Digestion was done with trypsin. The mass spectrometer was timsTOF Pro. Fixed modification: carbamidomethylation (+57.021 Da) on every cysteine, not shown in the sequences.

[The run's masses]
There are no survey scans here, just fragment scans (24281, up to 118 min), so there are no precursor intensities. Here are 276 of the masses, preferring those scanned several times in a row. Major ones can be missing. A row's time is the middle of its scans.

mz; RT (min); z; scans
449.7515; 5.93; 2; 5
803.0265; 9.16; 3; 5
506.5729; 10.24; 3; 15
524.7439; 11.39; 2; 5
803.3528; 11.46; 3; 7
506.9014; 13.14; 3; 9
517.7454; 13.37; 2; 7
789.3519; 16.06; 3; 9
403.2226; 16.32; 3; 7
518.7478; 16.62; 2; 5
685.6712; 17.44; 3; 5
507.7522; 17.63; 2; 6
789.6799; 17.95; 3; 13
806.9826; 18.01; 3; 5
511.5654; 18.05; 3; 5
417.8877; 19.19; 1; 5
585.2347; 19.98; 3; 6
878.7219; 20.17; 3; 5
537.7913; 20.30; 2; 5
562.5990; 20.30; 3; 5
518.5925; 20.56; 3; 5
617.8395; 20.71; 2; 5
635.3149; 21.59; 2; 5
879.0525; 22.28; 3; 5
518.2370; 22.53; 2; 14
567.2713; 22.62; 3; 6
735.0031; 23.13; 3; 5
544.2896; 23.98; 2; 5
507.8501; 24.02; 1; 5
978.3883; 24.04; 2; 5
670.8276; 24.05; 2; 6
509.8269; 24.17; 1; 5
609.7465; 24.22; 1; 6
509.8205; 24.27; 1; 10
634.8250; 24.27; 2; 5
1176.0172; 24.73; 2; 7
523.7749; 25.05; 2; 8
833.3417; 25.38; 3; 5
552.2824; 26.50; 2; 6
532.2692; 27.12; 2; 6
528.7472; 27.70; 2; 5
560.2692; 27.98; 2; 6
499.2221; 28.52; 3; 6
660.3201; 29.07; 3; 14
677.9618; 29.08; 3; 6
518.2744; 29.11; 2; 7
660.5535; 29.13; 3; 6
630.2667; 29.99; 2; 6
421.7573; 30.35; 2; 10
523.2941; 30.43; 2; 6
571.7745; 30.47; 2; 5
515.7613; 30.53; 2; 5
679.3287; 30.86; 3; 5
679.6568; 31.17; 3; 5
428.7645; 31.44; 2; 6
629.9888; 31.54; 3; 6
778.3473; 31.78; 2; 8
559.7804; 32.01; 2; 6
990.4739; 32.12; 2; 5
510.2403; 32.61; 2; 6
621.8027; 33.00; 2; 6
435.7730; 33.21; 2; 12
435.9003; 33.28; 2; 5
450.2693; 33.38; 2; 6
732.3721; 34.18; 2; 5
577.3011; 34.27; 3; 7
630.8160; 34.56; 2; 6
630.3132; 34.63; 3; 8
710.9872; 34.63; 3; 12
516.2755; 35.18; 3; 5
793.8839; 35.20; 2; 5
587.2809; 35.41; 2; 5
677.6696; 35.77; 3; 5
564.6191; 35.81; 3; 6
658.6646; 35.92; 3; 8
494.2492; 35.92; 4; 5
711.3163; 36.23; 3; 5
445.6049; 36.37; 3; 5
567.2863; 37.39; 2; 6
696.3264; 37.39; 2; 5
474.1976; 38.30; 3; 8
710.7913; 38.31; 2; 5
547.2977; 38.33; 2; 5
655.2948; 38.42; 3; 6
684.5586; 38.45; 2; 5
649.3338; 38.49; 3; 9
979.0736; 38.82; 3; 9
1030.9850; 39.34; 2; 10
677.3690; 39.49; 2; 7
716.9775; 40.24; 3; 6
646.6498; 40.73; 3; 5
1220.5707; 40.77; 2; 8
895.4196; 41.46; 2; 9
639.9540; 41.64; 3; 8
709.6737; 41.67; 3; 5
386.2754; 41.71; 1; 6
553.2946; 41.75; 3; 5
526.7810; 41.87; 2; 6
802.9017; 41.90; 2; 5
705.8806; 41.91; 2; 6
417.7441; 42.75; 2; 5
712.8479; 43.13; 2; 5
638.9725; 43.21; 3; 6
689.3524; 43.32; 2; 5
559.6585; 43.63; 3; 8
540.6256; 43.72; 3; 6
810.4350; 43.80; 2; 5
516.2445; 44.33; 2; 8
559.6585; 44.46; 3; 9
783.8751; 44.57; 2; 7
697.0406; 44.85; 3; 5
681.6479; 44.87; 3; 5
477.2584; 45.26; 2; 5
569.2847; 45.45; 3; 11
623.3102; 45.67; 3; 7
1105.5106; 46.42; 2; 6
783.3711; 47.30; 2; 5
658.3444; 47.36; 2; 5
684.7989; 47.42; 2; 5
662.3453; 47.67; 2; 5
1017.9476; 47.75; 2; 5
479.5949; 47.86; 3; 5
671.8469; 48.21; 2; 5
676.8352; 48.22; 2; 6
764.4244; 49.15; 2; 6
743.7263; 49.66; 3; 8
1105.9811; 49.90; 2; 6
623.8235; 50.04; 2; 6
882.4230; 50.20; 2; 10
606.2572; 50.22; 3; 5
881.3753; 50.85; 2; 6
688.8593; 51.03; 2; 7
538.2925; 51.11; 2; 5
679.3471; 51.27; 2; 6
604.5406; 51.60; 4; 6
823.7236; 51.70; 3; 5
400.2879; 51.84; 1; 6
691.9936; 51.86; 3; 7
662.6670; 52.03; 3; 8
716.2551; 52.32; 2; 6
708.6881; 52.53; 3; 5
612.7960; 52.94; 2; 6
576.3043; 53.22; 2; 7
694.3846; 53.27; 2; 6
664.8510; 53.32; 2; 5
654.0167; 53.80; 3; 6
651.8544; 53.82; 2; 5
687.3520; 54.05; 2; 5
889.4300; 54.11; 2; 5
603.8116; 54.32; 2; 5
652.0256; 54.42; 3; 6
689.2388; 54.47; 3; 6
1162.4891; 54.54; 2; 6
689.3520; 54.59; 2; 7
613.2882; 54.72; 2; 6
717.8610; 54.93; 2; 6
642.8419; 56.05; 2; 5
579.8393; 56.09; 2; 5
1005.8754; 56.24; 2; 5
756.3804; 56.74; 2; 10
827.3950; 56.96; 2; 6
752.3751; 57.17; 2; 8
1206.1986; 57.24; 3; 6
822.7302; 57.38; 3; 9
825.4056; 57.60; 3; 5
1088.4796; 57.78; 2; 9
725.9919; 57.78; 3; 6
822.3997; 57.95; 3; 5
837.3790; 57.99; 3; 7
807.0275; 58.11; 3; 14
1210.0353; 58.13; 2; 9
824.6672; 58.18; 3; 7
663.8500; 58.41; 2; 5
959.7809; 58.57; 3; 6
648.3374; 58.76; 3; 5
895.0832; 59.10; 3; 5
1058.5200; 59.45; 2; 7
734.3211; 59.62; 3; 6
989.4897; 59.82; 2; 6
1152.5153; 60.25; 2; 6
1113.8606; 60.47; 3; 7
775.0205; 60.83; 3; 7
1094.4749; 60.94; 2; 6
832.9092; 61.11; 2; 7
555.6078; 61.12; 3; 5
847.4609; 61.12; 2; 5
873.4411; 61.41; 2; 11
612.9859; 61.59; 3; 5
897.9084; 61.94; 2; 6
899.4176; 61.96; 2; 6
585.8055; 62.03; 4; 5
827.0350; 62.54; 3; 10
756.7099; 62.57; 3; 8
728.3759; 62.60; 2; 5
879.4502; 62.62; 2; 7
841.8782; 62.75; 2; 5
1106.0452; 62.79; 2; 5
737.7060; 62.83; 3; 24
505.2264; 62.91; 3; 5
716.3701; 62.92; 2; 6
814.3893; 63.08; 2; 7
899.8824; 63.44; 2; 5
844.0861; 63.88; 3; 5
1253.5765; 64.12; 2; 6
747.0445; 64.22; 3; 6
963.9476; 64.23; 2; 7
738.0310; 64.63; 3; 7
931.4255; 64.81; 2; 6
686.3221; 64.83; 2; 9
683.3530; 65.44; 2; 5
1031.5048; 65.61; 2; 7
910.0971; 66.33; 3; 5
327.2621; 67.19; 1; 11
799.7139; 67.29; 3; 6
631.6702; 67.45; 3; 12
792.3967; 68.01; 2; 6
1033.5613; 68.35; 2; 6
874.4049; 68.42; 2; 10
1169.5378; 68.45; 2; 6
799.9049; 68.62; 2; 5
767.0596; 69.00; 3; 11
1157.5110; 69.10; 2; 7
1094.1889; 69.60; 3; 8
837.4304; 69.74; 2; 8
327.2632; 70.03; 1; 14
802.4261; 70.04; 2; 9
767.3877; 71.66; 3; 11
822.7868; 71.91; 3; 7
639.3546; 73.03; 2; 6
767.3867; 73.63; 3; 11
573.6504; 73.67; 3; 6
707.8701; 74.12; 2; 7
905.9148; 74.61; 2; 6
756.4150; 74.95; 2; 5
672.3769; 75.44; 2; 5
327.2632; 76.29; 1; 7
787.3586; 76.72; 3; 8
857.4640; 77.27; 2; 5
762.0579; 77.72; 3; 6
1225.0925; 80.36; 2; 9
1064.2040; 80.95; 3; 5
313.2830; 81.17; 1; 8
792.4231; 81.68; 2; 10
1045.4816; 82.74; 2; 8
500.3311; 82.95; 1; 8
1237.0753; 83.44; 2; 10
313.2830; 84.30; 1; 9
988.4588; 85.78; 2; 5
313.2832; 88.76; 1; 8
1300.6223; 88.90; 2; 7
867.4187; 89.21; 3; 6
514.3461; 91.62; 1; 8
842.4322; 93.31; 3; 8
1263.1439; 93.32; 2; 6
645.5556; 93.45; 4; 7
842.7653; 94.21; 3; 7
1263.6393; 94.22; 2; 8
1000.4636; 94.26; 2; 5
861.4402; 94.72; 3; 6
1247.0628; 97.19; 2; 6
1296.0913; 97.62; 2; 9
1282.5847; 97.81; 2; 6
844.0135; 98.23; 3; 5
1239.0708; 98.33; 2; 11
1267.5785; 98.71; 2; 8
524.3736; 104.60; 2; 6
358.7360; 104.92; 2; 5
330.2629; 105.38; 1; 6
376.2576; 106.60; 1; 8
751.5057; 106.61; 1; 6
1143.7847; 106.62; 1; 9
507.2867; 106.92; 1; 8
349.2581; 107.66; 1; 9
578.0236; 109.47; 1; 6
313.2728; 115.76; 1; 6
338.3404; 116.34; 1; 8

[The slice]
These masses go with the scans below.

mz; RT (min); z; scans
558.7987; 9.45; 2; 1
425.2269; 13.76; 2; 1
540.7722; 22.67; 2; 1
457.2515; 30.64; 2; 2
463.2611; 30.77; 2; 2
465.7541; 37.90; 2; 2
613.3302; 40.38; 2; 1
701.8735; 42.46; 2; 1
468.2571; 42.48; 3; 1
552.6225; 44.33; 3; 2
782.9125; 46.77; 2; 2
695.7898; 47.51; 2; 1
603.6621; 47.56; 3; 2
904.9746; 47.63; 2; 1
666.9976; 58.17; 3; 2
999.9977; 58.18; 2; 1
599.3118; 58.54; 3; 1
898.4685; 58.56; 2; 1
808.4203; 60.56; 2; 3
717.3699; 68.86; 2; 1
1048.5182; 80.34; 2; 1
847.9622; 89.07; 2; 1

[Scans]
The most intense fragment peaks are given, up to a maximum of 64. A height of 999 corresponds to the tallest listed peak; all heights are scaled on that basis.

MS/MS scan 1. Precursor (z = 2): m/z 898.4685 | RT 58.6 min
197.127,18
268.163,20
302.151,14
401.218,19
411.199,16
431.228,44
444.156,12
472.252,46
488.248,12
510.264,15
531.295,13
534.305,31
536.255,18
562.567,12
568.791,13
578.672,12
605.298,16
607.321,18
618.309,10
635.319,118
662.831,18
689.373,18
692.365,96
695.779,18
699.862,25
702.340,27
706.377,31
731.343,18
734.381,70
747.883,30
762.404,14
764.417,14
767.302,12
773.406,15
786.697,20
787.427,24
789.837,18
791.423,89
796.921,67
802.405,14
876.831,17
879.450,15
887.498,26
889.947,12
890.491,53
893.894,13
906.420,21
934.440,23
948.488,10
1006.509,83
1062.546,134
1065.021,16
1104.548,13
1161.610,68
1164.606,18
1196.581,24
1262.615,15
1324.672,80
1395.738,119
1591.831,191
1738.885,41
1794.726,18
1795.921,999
First choice: GFPVAYVGDVVGTGSSRK (99%)
Interpreted peaks: int(PV) at 197.127; int(PVA) at 268.163; b3 at 302.151; b4 at 401.218; int(PVAY) at 431.228; b5 at 472.252; y5 at 534.305; a6 at 607.321; y6-NH3 at 618.309; b6 at 635.319; y13²⁺ at 662.831; y14-H2O²⁺ at 689.373; y7 at 692.365; b7 at 734.381; y15²⁺ at 747.883; b8-H2O at 773.406; y16-H2O²⁺ at 787.427; b8 at 791.423; p-NH3²⁺ at 889.947; y9 at 890.491; b9 at 906.420; y11 at 1062.546; b11 at 1104.548; b12 at 1161.610; b13 at 1262.615; y13 at 1324.672; y14 at 1395.738; y16 at 1591.831; y17 at 1738.885; p at 1795.921

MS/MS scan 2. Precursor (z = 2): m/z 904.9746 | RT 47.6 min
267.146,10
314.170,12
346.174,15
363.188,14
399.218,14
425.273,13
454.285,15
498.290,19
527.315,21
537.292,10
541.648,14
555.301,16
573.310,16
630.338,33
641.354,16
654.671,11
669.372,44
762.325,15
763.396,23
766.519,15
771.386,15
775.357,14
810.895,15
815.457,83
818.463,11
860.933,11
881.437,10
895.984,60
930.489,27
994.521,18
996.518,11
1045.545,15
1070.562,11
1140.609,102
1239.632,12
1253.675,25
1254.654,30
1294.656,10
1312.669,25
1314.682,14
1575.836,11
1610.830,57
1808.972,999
First choice: VVDALGNPIDGKGPIESK (90%)
Interpreted peaks: b3 at 314.170; y3 at 363.188; b5 at 498.290; y6 at 630.338; y8 at 815.457; p-H2O²⁺ at 895.984; y9 at 930.489; b10 at 994.521; y11 at 1140.609; y12 at 1254.654; y13-NH3 at 1294.656; b16 at 1575.836; y16 at 1610.830; p at 1808.972

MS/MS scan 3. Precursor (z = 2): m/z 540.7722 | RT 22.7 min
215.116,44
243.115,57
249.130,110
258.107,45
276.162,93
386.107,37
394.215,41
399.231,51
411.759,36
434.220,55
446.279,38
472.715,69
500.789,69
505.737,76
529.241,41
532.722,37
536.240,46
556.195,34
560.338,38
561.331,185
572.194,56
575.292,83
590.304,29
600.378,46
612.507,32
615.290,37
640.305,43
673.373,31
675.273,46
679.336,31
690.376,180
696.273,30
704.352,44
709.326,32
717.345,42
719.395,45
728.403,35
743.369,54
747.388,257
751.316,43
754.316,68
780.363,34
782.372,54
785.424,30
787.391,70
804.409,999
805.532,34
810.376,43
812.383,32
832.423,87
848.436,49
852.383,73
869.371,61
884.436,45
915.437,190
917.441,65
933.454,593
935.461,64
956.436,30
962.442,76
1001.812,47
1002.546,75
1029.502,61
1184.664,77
First choice: FEGGEATITR (99%)
Interpreted peaks: int(GEA) at 258.107; y2 at 276.162; y5 at 561.331; y6 at 690.376; y7 at 747.388; y8-NH3 at 787.391; y8 at 804.409; y9-H2O at 915.437; y9 at 933.454

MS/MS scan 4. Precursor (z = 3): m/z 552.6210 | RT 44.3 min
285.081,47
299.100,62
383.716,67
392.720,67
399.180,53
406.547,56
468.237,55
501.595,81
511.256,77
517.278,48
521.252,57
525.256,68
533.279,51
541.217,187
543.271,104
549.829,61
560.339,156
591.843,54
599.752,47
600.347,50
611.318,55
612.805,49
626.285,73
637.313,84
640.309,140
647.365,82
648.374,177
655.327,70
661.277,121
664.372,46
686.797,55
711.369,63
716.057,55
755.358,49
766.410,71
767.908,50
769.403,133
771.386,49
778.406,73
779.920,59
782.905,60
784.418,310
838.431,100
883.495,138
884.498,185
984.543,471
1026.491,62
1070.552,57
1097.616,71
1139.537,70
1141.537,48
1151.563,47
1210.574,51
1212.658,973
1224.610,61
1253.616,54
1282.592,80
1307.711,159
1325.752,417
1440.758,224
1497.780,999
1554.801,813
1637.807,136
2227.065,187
First choice: TGGDLDITVHSGGSLVK (99%)
Interpreted peaks: y8-H2O²⁺ at 383.716; y8²⁺ at 392.720; b6-H2O at 541.217; y6 at 560.339; b14-H2O²⁺ at 640.309; y7 at 647.365; b8-H2O at 755.358; y8-H2O at 766.410; y16-NH3²⁺ at 769.403; y8 at 784.418; y9 at 883.495; y10 at 984.543; y11 at 1097.616; b13 at 1210.574; y12 at 1212.658; y13-H2O at 1307.711; y13 at 1325.752; y14 at 1440.758; y15 at 1497.780; y16 at 1554.801

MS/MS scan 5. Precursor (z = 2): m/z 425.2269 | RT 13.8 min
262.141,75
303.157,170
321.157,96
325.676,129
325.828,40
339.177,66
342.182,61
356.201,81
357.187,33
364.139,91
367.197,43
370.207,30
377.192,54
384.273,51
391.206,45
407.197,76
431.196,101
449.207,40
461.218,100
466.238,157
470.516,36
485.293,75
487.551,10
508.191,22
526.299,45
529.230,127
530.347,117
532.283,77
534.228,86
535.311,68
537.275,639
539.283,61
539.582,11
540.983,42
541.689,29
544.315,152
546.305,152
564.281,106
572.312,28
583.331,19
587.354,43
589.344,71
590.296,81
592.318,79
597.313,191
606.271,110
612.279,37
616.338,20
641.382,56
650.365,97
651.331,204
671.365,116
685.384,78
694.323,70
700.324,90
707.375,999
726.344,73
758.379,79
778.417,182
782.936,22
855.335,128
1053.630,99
First choice: AAGIAQRY (99%)
Interpreted peaks: y2-NH3 at 321.157; int(AQR) at 356.201; int(GIAQ) at 370.207; y3-NH3 at 449.207; y3 at 466.238; y4 at 537.275; y5 at 650.365; y6 at 707.375; y7 at 778.417

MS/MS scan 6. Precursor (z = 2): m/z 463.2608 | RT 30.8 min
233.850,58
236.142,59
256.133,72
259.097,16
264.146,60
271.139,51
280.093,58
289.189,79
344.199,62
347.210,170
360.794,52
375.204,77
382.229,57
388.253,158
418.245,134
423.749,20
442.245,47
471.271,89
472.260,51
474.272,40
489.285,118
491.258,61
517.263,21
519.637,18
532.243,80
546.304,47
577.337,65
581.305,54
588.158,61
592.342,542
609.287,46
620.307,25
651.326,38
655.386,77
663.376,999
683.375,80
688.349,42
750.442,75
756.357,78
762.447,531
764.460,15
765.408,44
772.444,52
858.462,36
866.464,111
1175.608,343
First choice: YVAGFVAAK (99%)
Interpreted peaks: y3 at 289.189; y4 at 388.253; y6 at 592.342; y7 at 663.376; y8 at 762.447

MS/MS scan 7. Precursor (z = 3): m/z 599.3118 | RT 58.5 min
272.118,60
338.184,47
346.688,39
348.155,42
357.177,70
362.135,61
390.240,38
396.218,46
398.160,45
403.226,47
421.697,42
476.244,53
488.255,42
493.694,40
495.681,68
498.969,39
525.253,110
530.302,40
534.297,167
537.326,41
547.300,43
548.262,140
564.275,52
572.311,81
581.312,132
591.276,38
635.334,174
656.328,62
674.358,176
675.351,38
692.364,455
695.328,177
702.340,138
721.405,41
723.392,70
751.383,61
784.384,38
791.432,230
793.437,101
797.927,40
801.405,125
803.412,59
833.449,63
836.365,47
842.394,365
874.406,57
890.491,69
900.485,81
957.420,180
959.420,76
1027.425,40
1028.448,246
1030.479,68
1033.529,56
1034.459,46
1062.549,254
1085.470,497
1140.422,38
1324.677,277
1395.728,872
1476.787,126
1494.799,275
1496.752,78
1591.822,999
Same neutral mass as scan 1, in a different charge state and at about the same time. Shared peaks include that scan's y5, y7, y9, y11, y13, y14 and y16.
First choice: GFPVAYVGDVVGTGSSRK (99%)
Interpreted peaks: y7²⁺ at 346.688; y3 at 390.240; y8²⁺ at 396.218; y5 at 534.297; y12-H2O²⁺ at 572.311; y12²⁺ at 581.312; y6 at 635.334; y7-H2O at 674.358; y7-NH3 at 675.351; y7 at 692.364; y8 at 791.432; y9 at 890.491; y11 at 1062.549; y13 at 1324.677; y14 at 1395.728; y15-H2O at 1476.787; y15 at 1494.799; y16 at 1591.822

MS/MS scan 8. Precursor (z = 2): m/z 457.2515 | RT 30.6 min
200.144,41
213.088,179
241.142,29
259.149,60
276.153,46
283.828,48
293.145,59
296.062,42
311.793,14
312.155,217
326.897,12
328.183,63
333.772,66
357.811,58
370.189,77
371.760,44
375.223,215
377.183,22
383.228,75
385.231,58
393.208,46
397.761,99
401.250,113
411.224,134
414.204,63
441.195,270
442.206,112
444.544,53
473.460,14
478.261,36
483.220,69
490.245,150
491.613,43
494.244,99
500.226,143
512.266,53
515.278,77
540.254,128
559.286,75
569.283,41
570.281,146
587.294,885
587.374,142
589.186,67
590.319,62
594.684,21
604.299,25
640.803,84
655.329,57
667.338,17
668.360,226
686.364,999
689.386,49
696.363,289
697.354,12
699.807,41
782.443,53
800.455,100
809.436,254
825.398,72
First choice: NIVPDVEK (99%)
Interpreted peaks: y2 at 276.153; y3 at 375.223; int(PDVE) at 441.195; y4 at 490.245; y5-H2O at 569.283; y5-NH3 at 570.281; y5 at 587.294; y6-H2O at 668.360; y6 at 686.364

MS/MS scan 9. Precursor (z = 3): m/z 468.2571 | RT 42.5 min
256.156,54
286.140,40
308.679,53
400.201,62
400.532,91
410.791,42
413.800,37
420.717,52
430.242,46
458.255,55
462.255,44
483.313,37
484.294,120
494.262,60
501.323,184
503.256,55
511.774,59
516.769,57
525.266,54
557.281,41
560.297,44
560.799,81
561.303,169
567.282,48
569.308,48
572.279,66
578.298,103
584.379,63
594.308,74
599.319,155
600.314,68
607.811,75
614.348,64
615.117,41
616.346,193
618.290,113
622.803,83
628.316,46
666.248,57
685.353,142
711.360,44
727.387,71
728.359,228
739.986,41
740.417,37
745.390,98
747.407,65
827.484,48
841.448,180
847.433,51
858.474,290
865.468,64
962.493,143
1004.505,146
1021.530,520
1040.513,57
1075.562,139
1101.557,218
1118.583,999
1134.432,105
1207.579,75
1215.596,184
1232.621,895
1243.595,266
First choice: GLNPYIEDVARR (90%)
Interpreted peaks: y5²⁺ at 308.679; p-H2O³⁺ at 462.255; y4-H2O at 483.313; y4-NH3 at 484.294; y4 at 501.323; y5-NH3 at 599.319; y10-H2O²⁺ at 607.811; y5 at 616.346; y6-H2O at 727.387; y6-NH3 at 728.359; y6 at 745.390; y7-NH3 at 841.448; y7 at 858.474; y8-NH3 at 1004.505; y8 at 1021.530; y9-NH3 at 1101.557; y9 at 1118.583; y10-NH3 at 1215.596; y10 at 1232.621

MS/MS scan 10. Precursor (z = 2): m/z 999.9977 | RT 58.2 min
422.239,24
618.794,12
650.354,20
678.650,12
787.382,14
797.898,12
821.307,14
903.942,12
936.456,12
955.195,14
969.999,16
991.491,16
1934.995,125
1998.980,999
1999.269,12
First choice: FIEM[Oxidation]TGERGQAILDQFK (60%); alternatively other (40%)
Interpreted peaks: y3 at 422.239; b11²⁺ at 618.794; y5 at 650.354; p-NH3²⁺ at 991.491

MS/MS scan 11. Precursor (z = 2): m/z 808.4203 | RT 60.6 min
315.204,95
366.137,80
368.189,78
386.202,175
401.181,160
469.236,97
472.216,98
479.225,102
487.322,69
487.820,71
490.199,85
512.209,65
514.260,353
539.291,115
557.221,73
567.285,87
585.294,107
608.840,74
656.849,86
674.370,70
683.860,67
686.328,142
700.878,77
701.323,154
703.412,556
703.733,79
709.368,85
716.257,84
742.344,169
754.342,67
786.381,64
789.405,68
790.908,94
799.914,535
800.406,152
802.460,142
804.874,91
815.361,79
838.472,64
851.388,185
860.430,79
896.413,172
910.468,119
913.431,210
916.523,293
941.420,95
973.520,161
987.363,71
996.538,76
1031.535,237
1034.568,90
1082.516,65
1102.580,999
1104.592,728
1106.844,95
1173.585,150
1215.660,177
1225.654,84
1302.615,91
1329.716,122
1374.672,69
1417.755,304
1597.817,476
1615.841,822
First choice: AQSNIADNVGFALAPK (90%)
Interpreted peaks: y3 at 315.204; int(SNIA) at 386.202; b4 at 401.181; b5 at 514.260; b6-H2O at 567.285; b6 at 585.294; y13-NH3²⁺ at 656.849; y7 at 703.412; p-NH3²⁺ at 799.914; b9-NH3 at 896.413; b9 at 913.431; y9 at 916.523; y10 at 1031.535; y11 at 1102.580; y12 at 1215.660; y13 at 1329.716; p at 1615.841

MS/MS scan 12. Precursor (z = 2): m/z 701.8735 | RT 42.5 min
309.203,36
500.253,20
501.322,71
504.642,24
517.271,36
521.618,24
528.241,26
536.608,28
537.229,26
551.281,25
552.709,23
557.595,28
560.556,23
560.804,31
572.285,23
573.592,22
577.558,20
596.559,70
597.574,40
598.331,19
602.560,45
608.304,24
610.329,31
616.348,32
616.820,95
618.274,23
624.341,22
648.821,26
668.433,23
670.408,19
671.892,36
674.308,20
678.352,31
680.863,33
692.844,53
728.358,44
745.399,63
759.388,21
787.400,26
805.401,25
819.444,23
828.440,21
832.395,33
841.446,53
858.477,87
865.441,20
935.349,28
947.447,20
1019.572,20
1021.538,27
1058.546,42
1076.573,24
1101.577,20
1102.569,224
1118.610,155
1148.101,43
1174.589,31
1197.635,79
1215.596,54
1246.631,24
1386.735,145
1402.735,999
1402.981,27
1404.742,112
Same neutral mass as scan 9, in a different charge state and at about the same time. Shared peaks include scan 9's y4, y5, y6, y7 and y8.
First choice: GLNPYIEDVARR (99%)
Interpreted peaks: y4 at 501.322; b5-NH3 at 528.241; y9-NH3²⁺ at 551.281; y5-H2O at 598.331; y10-NH3²⁺ at 608.304; y5 at 616.348; y10²⁺ at 616.820; int(PYIED) at 618.274; y6-NH3 at 728.358; y6 at 745.399; b7 at 787.400; y7-NH3 at 841.446; y7 at 858.477; y8 at 1021.538; y9-NH3 at 1101.577; y9 at 1118.610; y10-NH3 at 1215.596; p at 1402.735

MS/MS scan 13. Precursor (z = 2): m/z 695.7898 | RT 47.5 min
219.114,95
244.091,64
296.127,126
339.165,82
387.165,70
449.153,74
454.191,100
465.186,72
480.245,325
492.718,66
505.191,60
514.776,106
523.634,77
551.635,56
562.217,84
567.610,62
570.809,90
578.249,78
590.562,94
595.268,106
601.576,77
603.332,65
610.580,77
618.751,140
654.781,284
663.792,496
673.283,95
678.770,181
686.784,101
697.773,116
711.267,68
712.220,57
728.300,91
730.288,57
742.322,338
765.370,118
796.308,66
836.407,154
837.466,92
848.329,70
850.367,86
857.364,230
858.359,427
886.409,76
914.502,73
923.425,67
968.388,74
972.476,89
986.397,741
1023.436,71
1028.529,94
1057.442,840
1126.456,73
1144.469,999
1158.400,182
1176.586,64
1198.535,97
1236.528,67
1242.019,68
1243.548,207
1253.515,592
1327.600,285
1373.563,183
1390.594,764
First choice: M[Oxidation]VSAEDFDGFEK (99%)
Interpreted peaks: a2 at 219.114; b4-H2O at 387.165; y4 at 480.245; y5-NH3 at 578.249; y5 at 595.268; p-CH4SO²⁺ at 663.792; p-H2O²⁺ at 686.784; y6 at 742.322; b7 at 796.308; y7 at 857.364; y8-H2O at 968.388; y8 at 986.397; y9 at 1057.442; y10-H2O at 1126.456; y10 at 1144.469; y11 at 1243.548

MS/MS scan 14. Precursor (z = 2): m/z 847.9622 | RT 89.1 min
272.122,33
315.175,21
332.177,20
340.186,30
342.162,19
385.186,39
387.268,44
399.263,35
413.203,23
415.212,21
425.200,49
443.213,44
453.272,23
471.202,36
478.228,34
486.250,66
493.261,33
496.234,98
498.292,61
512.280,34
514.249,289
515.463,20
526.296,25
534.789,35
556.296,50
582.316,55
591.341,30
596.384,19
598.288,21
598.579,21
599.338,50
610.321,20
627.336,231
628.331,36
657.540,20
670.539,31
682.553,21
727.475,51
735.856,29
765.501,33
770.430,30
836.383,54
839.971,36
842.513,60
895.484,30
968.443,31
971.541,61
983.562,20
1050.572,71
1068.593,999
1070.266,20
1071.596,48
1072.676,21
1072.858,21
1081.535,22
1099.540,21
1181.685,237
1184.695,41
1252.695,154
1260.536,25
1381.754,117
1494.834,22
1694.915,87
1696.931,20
First choice: EALEALPEDLQVLVR (99%)
Interpreted peaks: int(LPE) at 340.186; y3 at 387.268; a4 at 415.212; b4-H2O at 425.200; b4 at 443.213; a5 at 486.250; b5-H2O at 496.234; b5 at 514.249; y9-NH3²⁺ at 526.296; y10²⁺ at 591.341; a6 at 599.338; b6 at 627.336; y6 at 727.475; y7 at 842.513; b9 at 968.443; y8 at 971.541; y9-H2O at 1050.572; y9 at 1068.593; b10 at 1081.535; y10 at 1181.685; y11 at 1252.695; y12 at 1381.754; y13 at 1494.834; p at 1694.915

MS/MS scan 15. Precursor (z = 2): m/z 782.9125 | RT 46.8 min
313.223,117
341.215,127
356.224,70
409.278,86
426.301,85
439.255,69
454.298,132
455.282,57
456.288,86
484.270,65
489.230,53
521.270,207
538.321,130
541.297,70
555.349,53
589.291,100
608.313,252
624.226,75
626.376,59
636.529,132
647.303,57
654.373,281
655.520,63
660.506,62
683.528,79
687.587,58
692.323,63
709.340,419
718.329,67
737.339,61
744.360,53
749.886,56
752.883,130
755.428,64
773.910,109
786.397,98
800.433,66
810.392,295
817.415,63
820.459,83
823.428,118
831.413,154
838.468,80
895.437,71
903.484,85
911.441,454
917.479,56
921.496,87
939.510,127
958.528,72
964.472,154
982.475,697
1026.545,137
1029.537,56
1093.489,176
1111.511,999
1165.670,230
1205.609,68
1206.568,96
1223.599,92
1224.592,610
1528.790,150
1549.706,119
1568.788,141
First choice: GAVLLEATTTSPNYK (99%)
Interpreted peaks: a4 at 313.223; b4 at 341.215; a5 at 426.301; b5 at 454.298; int(VLLE) at 455.282; y4 at 521.270; y5 at 608.313; b7 at 654.373; y6-NH3 at 692.323; y6 at 709.340; b8 at 755.428; p-H2O²⁺ at 773.910; y7 at 810.392; b9-H2O at 838.468; y8 at 911.441; b10-H2O at 939.510; y9-H2O at 964.472; y9 at 982.475; b11-H2O at 1026.545; y10-H2O at 1093.489; y10 at 1111.511; y11-H2O at 1206.568; y11 at 1224.592

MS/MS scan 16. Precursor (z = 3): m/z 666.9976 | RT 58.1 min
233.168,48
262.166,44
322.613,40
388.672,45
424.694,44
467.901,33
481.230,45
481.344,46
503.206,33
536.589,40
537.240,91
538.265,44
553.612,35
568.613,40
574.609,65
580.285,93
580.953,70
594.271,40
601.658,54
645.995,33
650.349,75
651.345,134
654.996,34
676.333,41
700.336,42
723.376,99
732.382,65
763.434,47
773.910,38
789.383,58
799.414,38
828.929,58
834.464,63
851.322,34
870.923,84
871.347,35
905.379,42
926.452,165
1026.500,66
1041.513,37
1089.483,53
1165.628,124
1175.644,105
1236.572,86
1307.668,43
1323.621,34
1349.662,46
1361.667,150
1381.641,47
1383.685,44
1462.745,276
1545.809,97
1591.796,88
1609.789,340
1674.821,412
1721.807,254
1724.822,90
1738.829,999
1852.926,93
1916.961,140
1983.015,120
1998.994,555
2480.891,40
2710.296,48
First choice: FIEM[Oxidation]TGERGQAILDQFK (99%)
Interpreted peaks: a2 at 233.168; b4 at 537.240; y15³⁺ at 580.285; y5 at 650.349; y13-NH3²⁺ at 723.376; y6 at 763.434; b14²⁺ at 789.383; y7 at 834.464; y16²⁺ at 926.452; y10 at 1175.644; b11 at 1236.572; b12 at 1349.662; b13 at 1462.745; y14-H2O at 1591.796; y14 at 1609.789; y15-NH3 at 1721.807; y15 at 1738.829; b16 at 1852.926; p at 1998.994

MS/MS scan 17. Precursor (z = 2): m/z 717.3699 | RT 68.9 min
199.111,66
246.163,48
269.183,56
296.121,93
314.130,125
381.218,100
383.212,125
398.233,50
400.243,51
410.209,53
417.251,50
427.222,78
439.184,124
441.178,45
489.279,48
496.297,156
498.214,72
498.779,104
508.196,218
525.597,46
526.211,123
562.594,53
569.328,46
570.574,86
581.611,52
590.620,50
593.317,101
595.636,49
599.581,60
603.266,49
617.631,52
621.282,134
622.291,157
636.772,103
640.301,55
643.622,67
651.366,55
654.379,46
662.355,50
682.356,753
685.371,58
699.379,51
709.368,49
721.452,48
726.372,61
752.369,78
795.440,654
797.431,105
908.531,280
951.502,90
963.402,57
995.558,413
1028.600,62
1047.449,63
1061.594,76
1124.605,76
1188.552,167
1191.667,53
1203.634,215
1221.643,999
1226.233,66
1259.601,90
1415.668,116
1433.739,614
First choice: [Gln->pyro-Glu]-QTPESLIADIHAR (99%)
Interpreted peaks: int(PES-H2O) at 296.121; int(PES) at 314.130; y3 at 383.212; y7²⁺ at 398.233; b4 at 439.184; y9-H2O²⁺ at 489.279; y4 at 496.297; a5 at 498.214; b5-H2O at 508.196; b5 at 526.211; y5-H2O at 593.317; b6-H2O at 621.282; y6 at 682.356; b7 at 752.369; y7 at 795.440; y8 at 908.531; y9 at 995.558; y10 at 1124.605; y11-H2O at 1203.634; y11 at 1221.643; b12 at 1259.601; p at 1433.739

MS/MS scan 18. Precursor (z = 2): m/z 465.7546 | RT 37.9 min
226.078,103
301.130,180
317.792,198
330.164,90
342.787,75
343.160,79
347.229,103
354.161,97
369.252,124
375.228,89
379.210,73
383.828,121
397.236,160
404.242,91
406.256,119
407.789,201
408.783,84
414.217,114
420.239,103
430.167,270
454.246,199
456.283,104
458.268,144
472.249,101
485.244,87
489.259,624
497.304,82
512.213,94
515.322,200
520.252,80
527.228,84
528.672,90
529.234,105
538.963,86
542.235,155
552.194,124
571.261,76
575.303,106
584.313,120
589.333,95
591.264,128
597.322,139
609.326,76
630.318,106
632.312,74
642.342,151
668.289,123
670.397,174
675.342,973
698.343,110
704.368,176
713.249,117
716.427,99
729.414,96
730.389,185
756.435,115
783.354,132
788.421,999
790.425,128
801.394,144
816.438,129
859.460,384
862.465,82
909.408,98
First choice: AALWNEVK (90%)
Interpreted peaks: int(NEV) at 343.160; y3 at 375.228; int(WNE) at 430.167; int(ALWN) at 485.244; y4 at 489.259; int(WNEV) at 529.234; b6-NH3 at 668.289; y5 at 675.342; y6 at 788.421; y7 at 859.460

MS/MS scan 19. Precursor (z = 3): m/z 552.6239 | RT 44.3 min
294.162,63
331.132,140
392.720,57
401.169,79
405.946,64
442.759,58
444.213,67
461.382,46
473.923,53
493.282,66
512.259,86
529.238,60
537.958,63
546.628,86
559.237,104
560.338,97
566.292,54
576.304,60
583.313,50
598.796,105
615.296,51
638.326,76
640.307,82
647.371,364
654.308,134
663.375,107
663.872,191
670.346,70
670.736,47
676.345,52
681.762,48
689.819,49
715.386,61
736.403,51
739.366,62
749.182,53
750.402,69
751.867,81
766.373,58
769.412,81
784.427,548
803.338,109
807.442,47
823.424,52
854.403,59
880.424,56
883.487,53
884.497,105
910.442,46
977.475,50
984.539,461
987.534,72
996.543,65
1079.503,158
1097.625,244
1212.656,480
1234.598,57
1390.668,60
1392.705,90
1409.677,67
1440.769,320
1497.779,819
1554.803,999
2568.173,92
Same precursor as scan 4 and at about the same time. Shared peaks include scan 4's y8²⁺, y9, y10, y11, y12, y14, y15 and y16.
First choice: TGGDLDITVHSGGSLVK (99%)
Interpreted peaks: y8²⁺ at 392.720; b5 at 444.213; p-H2O³⁺ at 546.628; b6 at 559.237; y6 at 560.338; b14-H2O²⁺ at 640.307; y7 at 647.371; b7-H2O at 654.308; y13²⁺ at 663.375; y8 at 784.427; y9 at 883.487; y10 at 984.539; y11 at 1097.625; y12 at 1212.656; y14 at 1440.769; y15 at 1497.779; y16 at 1554.803

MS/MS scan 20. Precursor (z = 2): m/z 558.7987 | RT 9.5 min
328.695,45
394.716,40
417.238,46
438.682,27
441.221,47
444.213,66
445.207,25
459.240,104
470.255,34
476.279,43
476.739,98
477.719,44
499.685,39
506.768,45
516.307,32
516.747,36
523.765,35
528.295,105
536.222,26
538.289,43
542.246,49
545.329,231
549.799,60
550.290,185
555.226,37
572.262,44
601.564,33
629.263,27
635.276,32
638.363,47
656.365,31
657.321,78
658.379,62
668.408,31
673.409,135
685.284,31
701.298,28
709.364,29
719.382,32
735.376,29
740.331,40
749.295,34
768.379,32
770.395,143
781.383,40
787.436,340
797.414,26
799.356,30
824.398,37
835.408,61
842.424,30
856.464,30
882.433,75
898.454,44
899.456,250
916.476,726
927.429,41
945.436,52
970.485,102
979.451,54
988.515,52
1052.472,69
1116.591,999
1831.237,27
First choice: SLENQELRK (99%)
Interpreted peaks: b8-H2O²⁺ at 476.739; y8-NH3²⁺ at 506.768; y4 at 545.329; p-H2O²⁺ at 549.799; p-NH3²⁺ at 550.290; b5 at 572.262; y5-NH3 at 656.365; b6 at 701.298; y6 at 787.436; y7-NH3 at 899.456; y7 at 916.476; b8 at 970.485; p at 1116.591

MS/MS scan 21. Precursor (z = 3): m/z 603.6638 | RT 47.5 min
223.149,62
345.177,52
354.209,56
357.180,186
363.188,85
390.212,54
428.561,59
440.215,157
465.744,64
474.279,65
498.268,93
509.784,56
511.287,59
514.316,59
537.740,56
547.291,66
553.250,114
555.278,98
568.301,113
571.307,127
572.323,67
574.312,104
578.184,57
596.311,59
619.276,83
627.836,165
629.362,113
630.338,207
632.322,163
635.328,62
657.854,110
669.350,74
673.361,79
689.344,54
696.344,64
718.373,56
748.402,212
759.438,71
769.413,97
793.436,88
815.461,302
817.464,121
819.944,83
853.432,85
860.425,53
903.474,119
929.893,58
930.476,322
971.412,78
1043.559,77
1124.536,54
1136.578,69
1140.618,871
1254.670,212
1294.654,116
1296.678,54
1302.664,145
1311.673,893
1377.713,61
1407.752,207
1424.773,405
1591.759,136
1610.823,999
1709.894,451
Same neutral mass as scan 2, at another charge and at about the same time. Shared peaks include that scan's y3, y6, y8, y9, y11, y12 and y16.
First choice: VVDALGNPIDGKGPIESK (99%)
Interpreted peaks: y3-H2O at 345.177; y3 at 363.188; y9²⁺ at 465.744; int(PIDGKG) at 568.301; y12²⁺ at 627.836; y6 at 630.338; b7 at 669.350; y15²⁺ at 748.402; y8 at 815.461; y9 at 930.476; y10 at 1043.559; y11 at 1140.618; y12 at 1254.670; y13-NH3 at 1294.654; y13 at 1311.673; y14-NH3 at 1407.752; y14 at 1424.773; y16 at 1610.823; y17 at 1709.894

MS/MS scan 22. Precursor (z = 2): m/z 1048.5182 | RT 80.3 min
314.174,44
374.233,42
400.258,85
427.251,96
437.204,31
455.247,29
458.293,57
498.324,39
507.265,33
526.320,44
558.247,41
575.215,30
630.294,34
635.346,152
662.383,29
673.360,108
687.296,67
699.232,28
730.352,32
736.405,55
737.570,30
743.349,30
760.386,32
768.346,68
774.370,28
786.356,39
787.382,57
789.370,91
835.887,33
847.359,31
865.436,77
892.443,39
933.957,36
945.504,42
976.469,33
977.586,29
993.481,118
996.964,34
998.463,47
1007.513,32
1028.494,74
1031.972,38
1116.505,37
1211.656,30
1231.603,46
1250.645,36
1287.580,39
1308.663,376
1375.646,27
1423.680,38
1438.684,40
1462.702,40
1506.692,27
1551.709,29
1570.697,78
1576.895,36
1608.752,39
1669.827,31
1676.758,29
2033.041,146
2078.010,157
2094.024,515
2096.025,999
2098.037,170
First choice: LAELVM[Oxidation]DPAFQETFNLNK (99%)
Interpreted peaks: b3 at 314.174; y3 at 374.233; b4 at 427.251; a5 at 498.324; b5 at 526.320; y5 at 635.346; b6 at 673.360; y6 at 736.405; y7 at 865.436; y8-NH3 at 976.469; y8 at 993.481; b11 at 1231.603; y11 at 1308.663; y12 at 1423.680; y13 at 1570.697; b14 at 1608.752; p at 2096.025

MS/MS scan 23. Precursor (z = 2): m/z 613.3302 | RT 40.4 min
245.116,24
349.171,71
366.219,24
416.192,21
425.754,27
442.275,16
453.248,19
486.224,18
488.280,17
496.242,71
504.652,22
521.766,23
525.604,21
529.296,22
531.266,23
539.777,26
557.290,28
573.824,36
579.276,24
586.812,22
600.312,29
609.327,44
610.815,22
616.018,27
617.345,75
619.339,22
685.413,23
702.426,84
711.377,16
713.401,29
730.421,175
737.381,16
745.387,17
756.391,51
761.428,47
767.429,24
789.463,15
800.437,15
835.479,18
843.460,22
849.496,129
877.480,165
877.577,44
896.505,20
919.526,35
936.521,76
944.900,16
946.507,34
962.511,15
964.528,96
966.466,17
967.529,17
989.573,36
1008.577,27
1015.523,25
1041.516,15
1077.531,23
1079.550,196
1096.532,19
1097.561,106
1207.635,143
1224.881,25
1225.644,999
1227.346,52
First choice: LAREFIFSDK (99%)
Interpreted peaks: y2-NH3 at 245.116; y3 at 349.171; b4-NH3 at 453.248; y4 at 496.242; b9-H2O²⁺ at 531.266; b5-NH3 at 600.312; y5 at 609.327; b5 at 617.345; a6 at 702.426; b6-NH3 at 713.401; b6 at 730.421; y6 at 756.391; a7 at 849.496; b7 at 877.480; b8-H2O at 946.507; b8 at 964.528; y8 at 1041.516; b9 at 1079.550

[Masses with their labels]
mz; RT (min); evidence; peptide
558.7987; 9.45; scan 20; SLENQELRK
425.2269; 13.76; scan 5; AAGIAQRY
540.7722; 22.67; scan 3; FEGGEATITR
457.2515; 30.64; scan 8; NIVPDVEK
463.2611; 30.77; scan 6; YVAGFVAAK
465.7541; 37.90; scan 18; AALWNEVK
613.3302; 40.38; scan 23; LAREFIFSDK
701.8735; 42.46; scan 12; GLNPYIEDVARR
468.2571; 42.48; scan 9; GLNPYIEDVARR
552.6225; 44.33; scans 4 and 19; TGGDLDITVHSGGSLVK
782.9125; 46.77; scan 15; GAVLLEATTTSPNYK
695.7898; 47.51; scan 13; M[Oxidation]VSAEDFDGFEK
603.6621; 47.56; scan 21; VVDALGNPIDGKGPIESK
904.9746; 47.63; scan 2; VVDALGNPIDGKGPIESK
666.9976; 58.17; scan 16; FIEM[Oxidation]TGERGQAILDQFK
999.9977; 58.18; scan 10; FIEM[Oxidation]TGERGQAILDQFK (uncertain)
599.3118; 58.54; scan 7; GFPVAYVGDVVGTGSSRK
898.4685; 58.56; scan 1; GFPVAYVGDVVGTGSSRK
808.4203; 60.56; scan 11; AQSNIADNVGFALAPK
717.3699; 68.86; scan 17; [Gln->pyro-Glu]-QTPESLIADIHAR
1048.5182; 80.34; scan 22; LAELVM[Oxidation]DPAFQETFNLNK
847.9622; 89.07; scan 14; EALEALPEDLQVLVR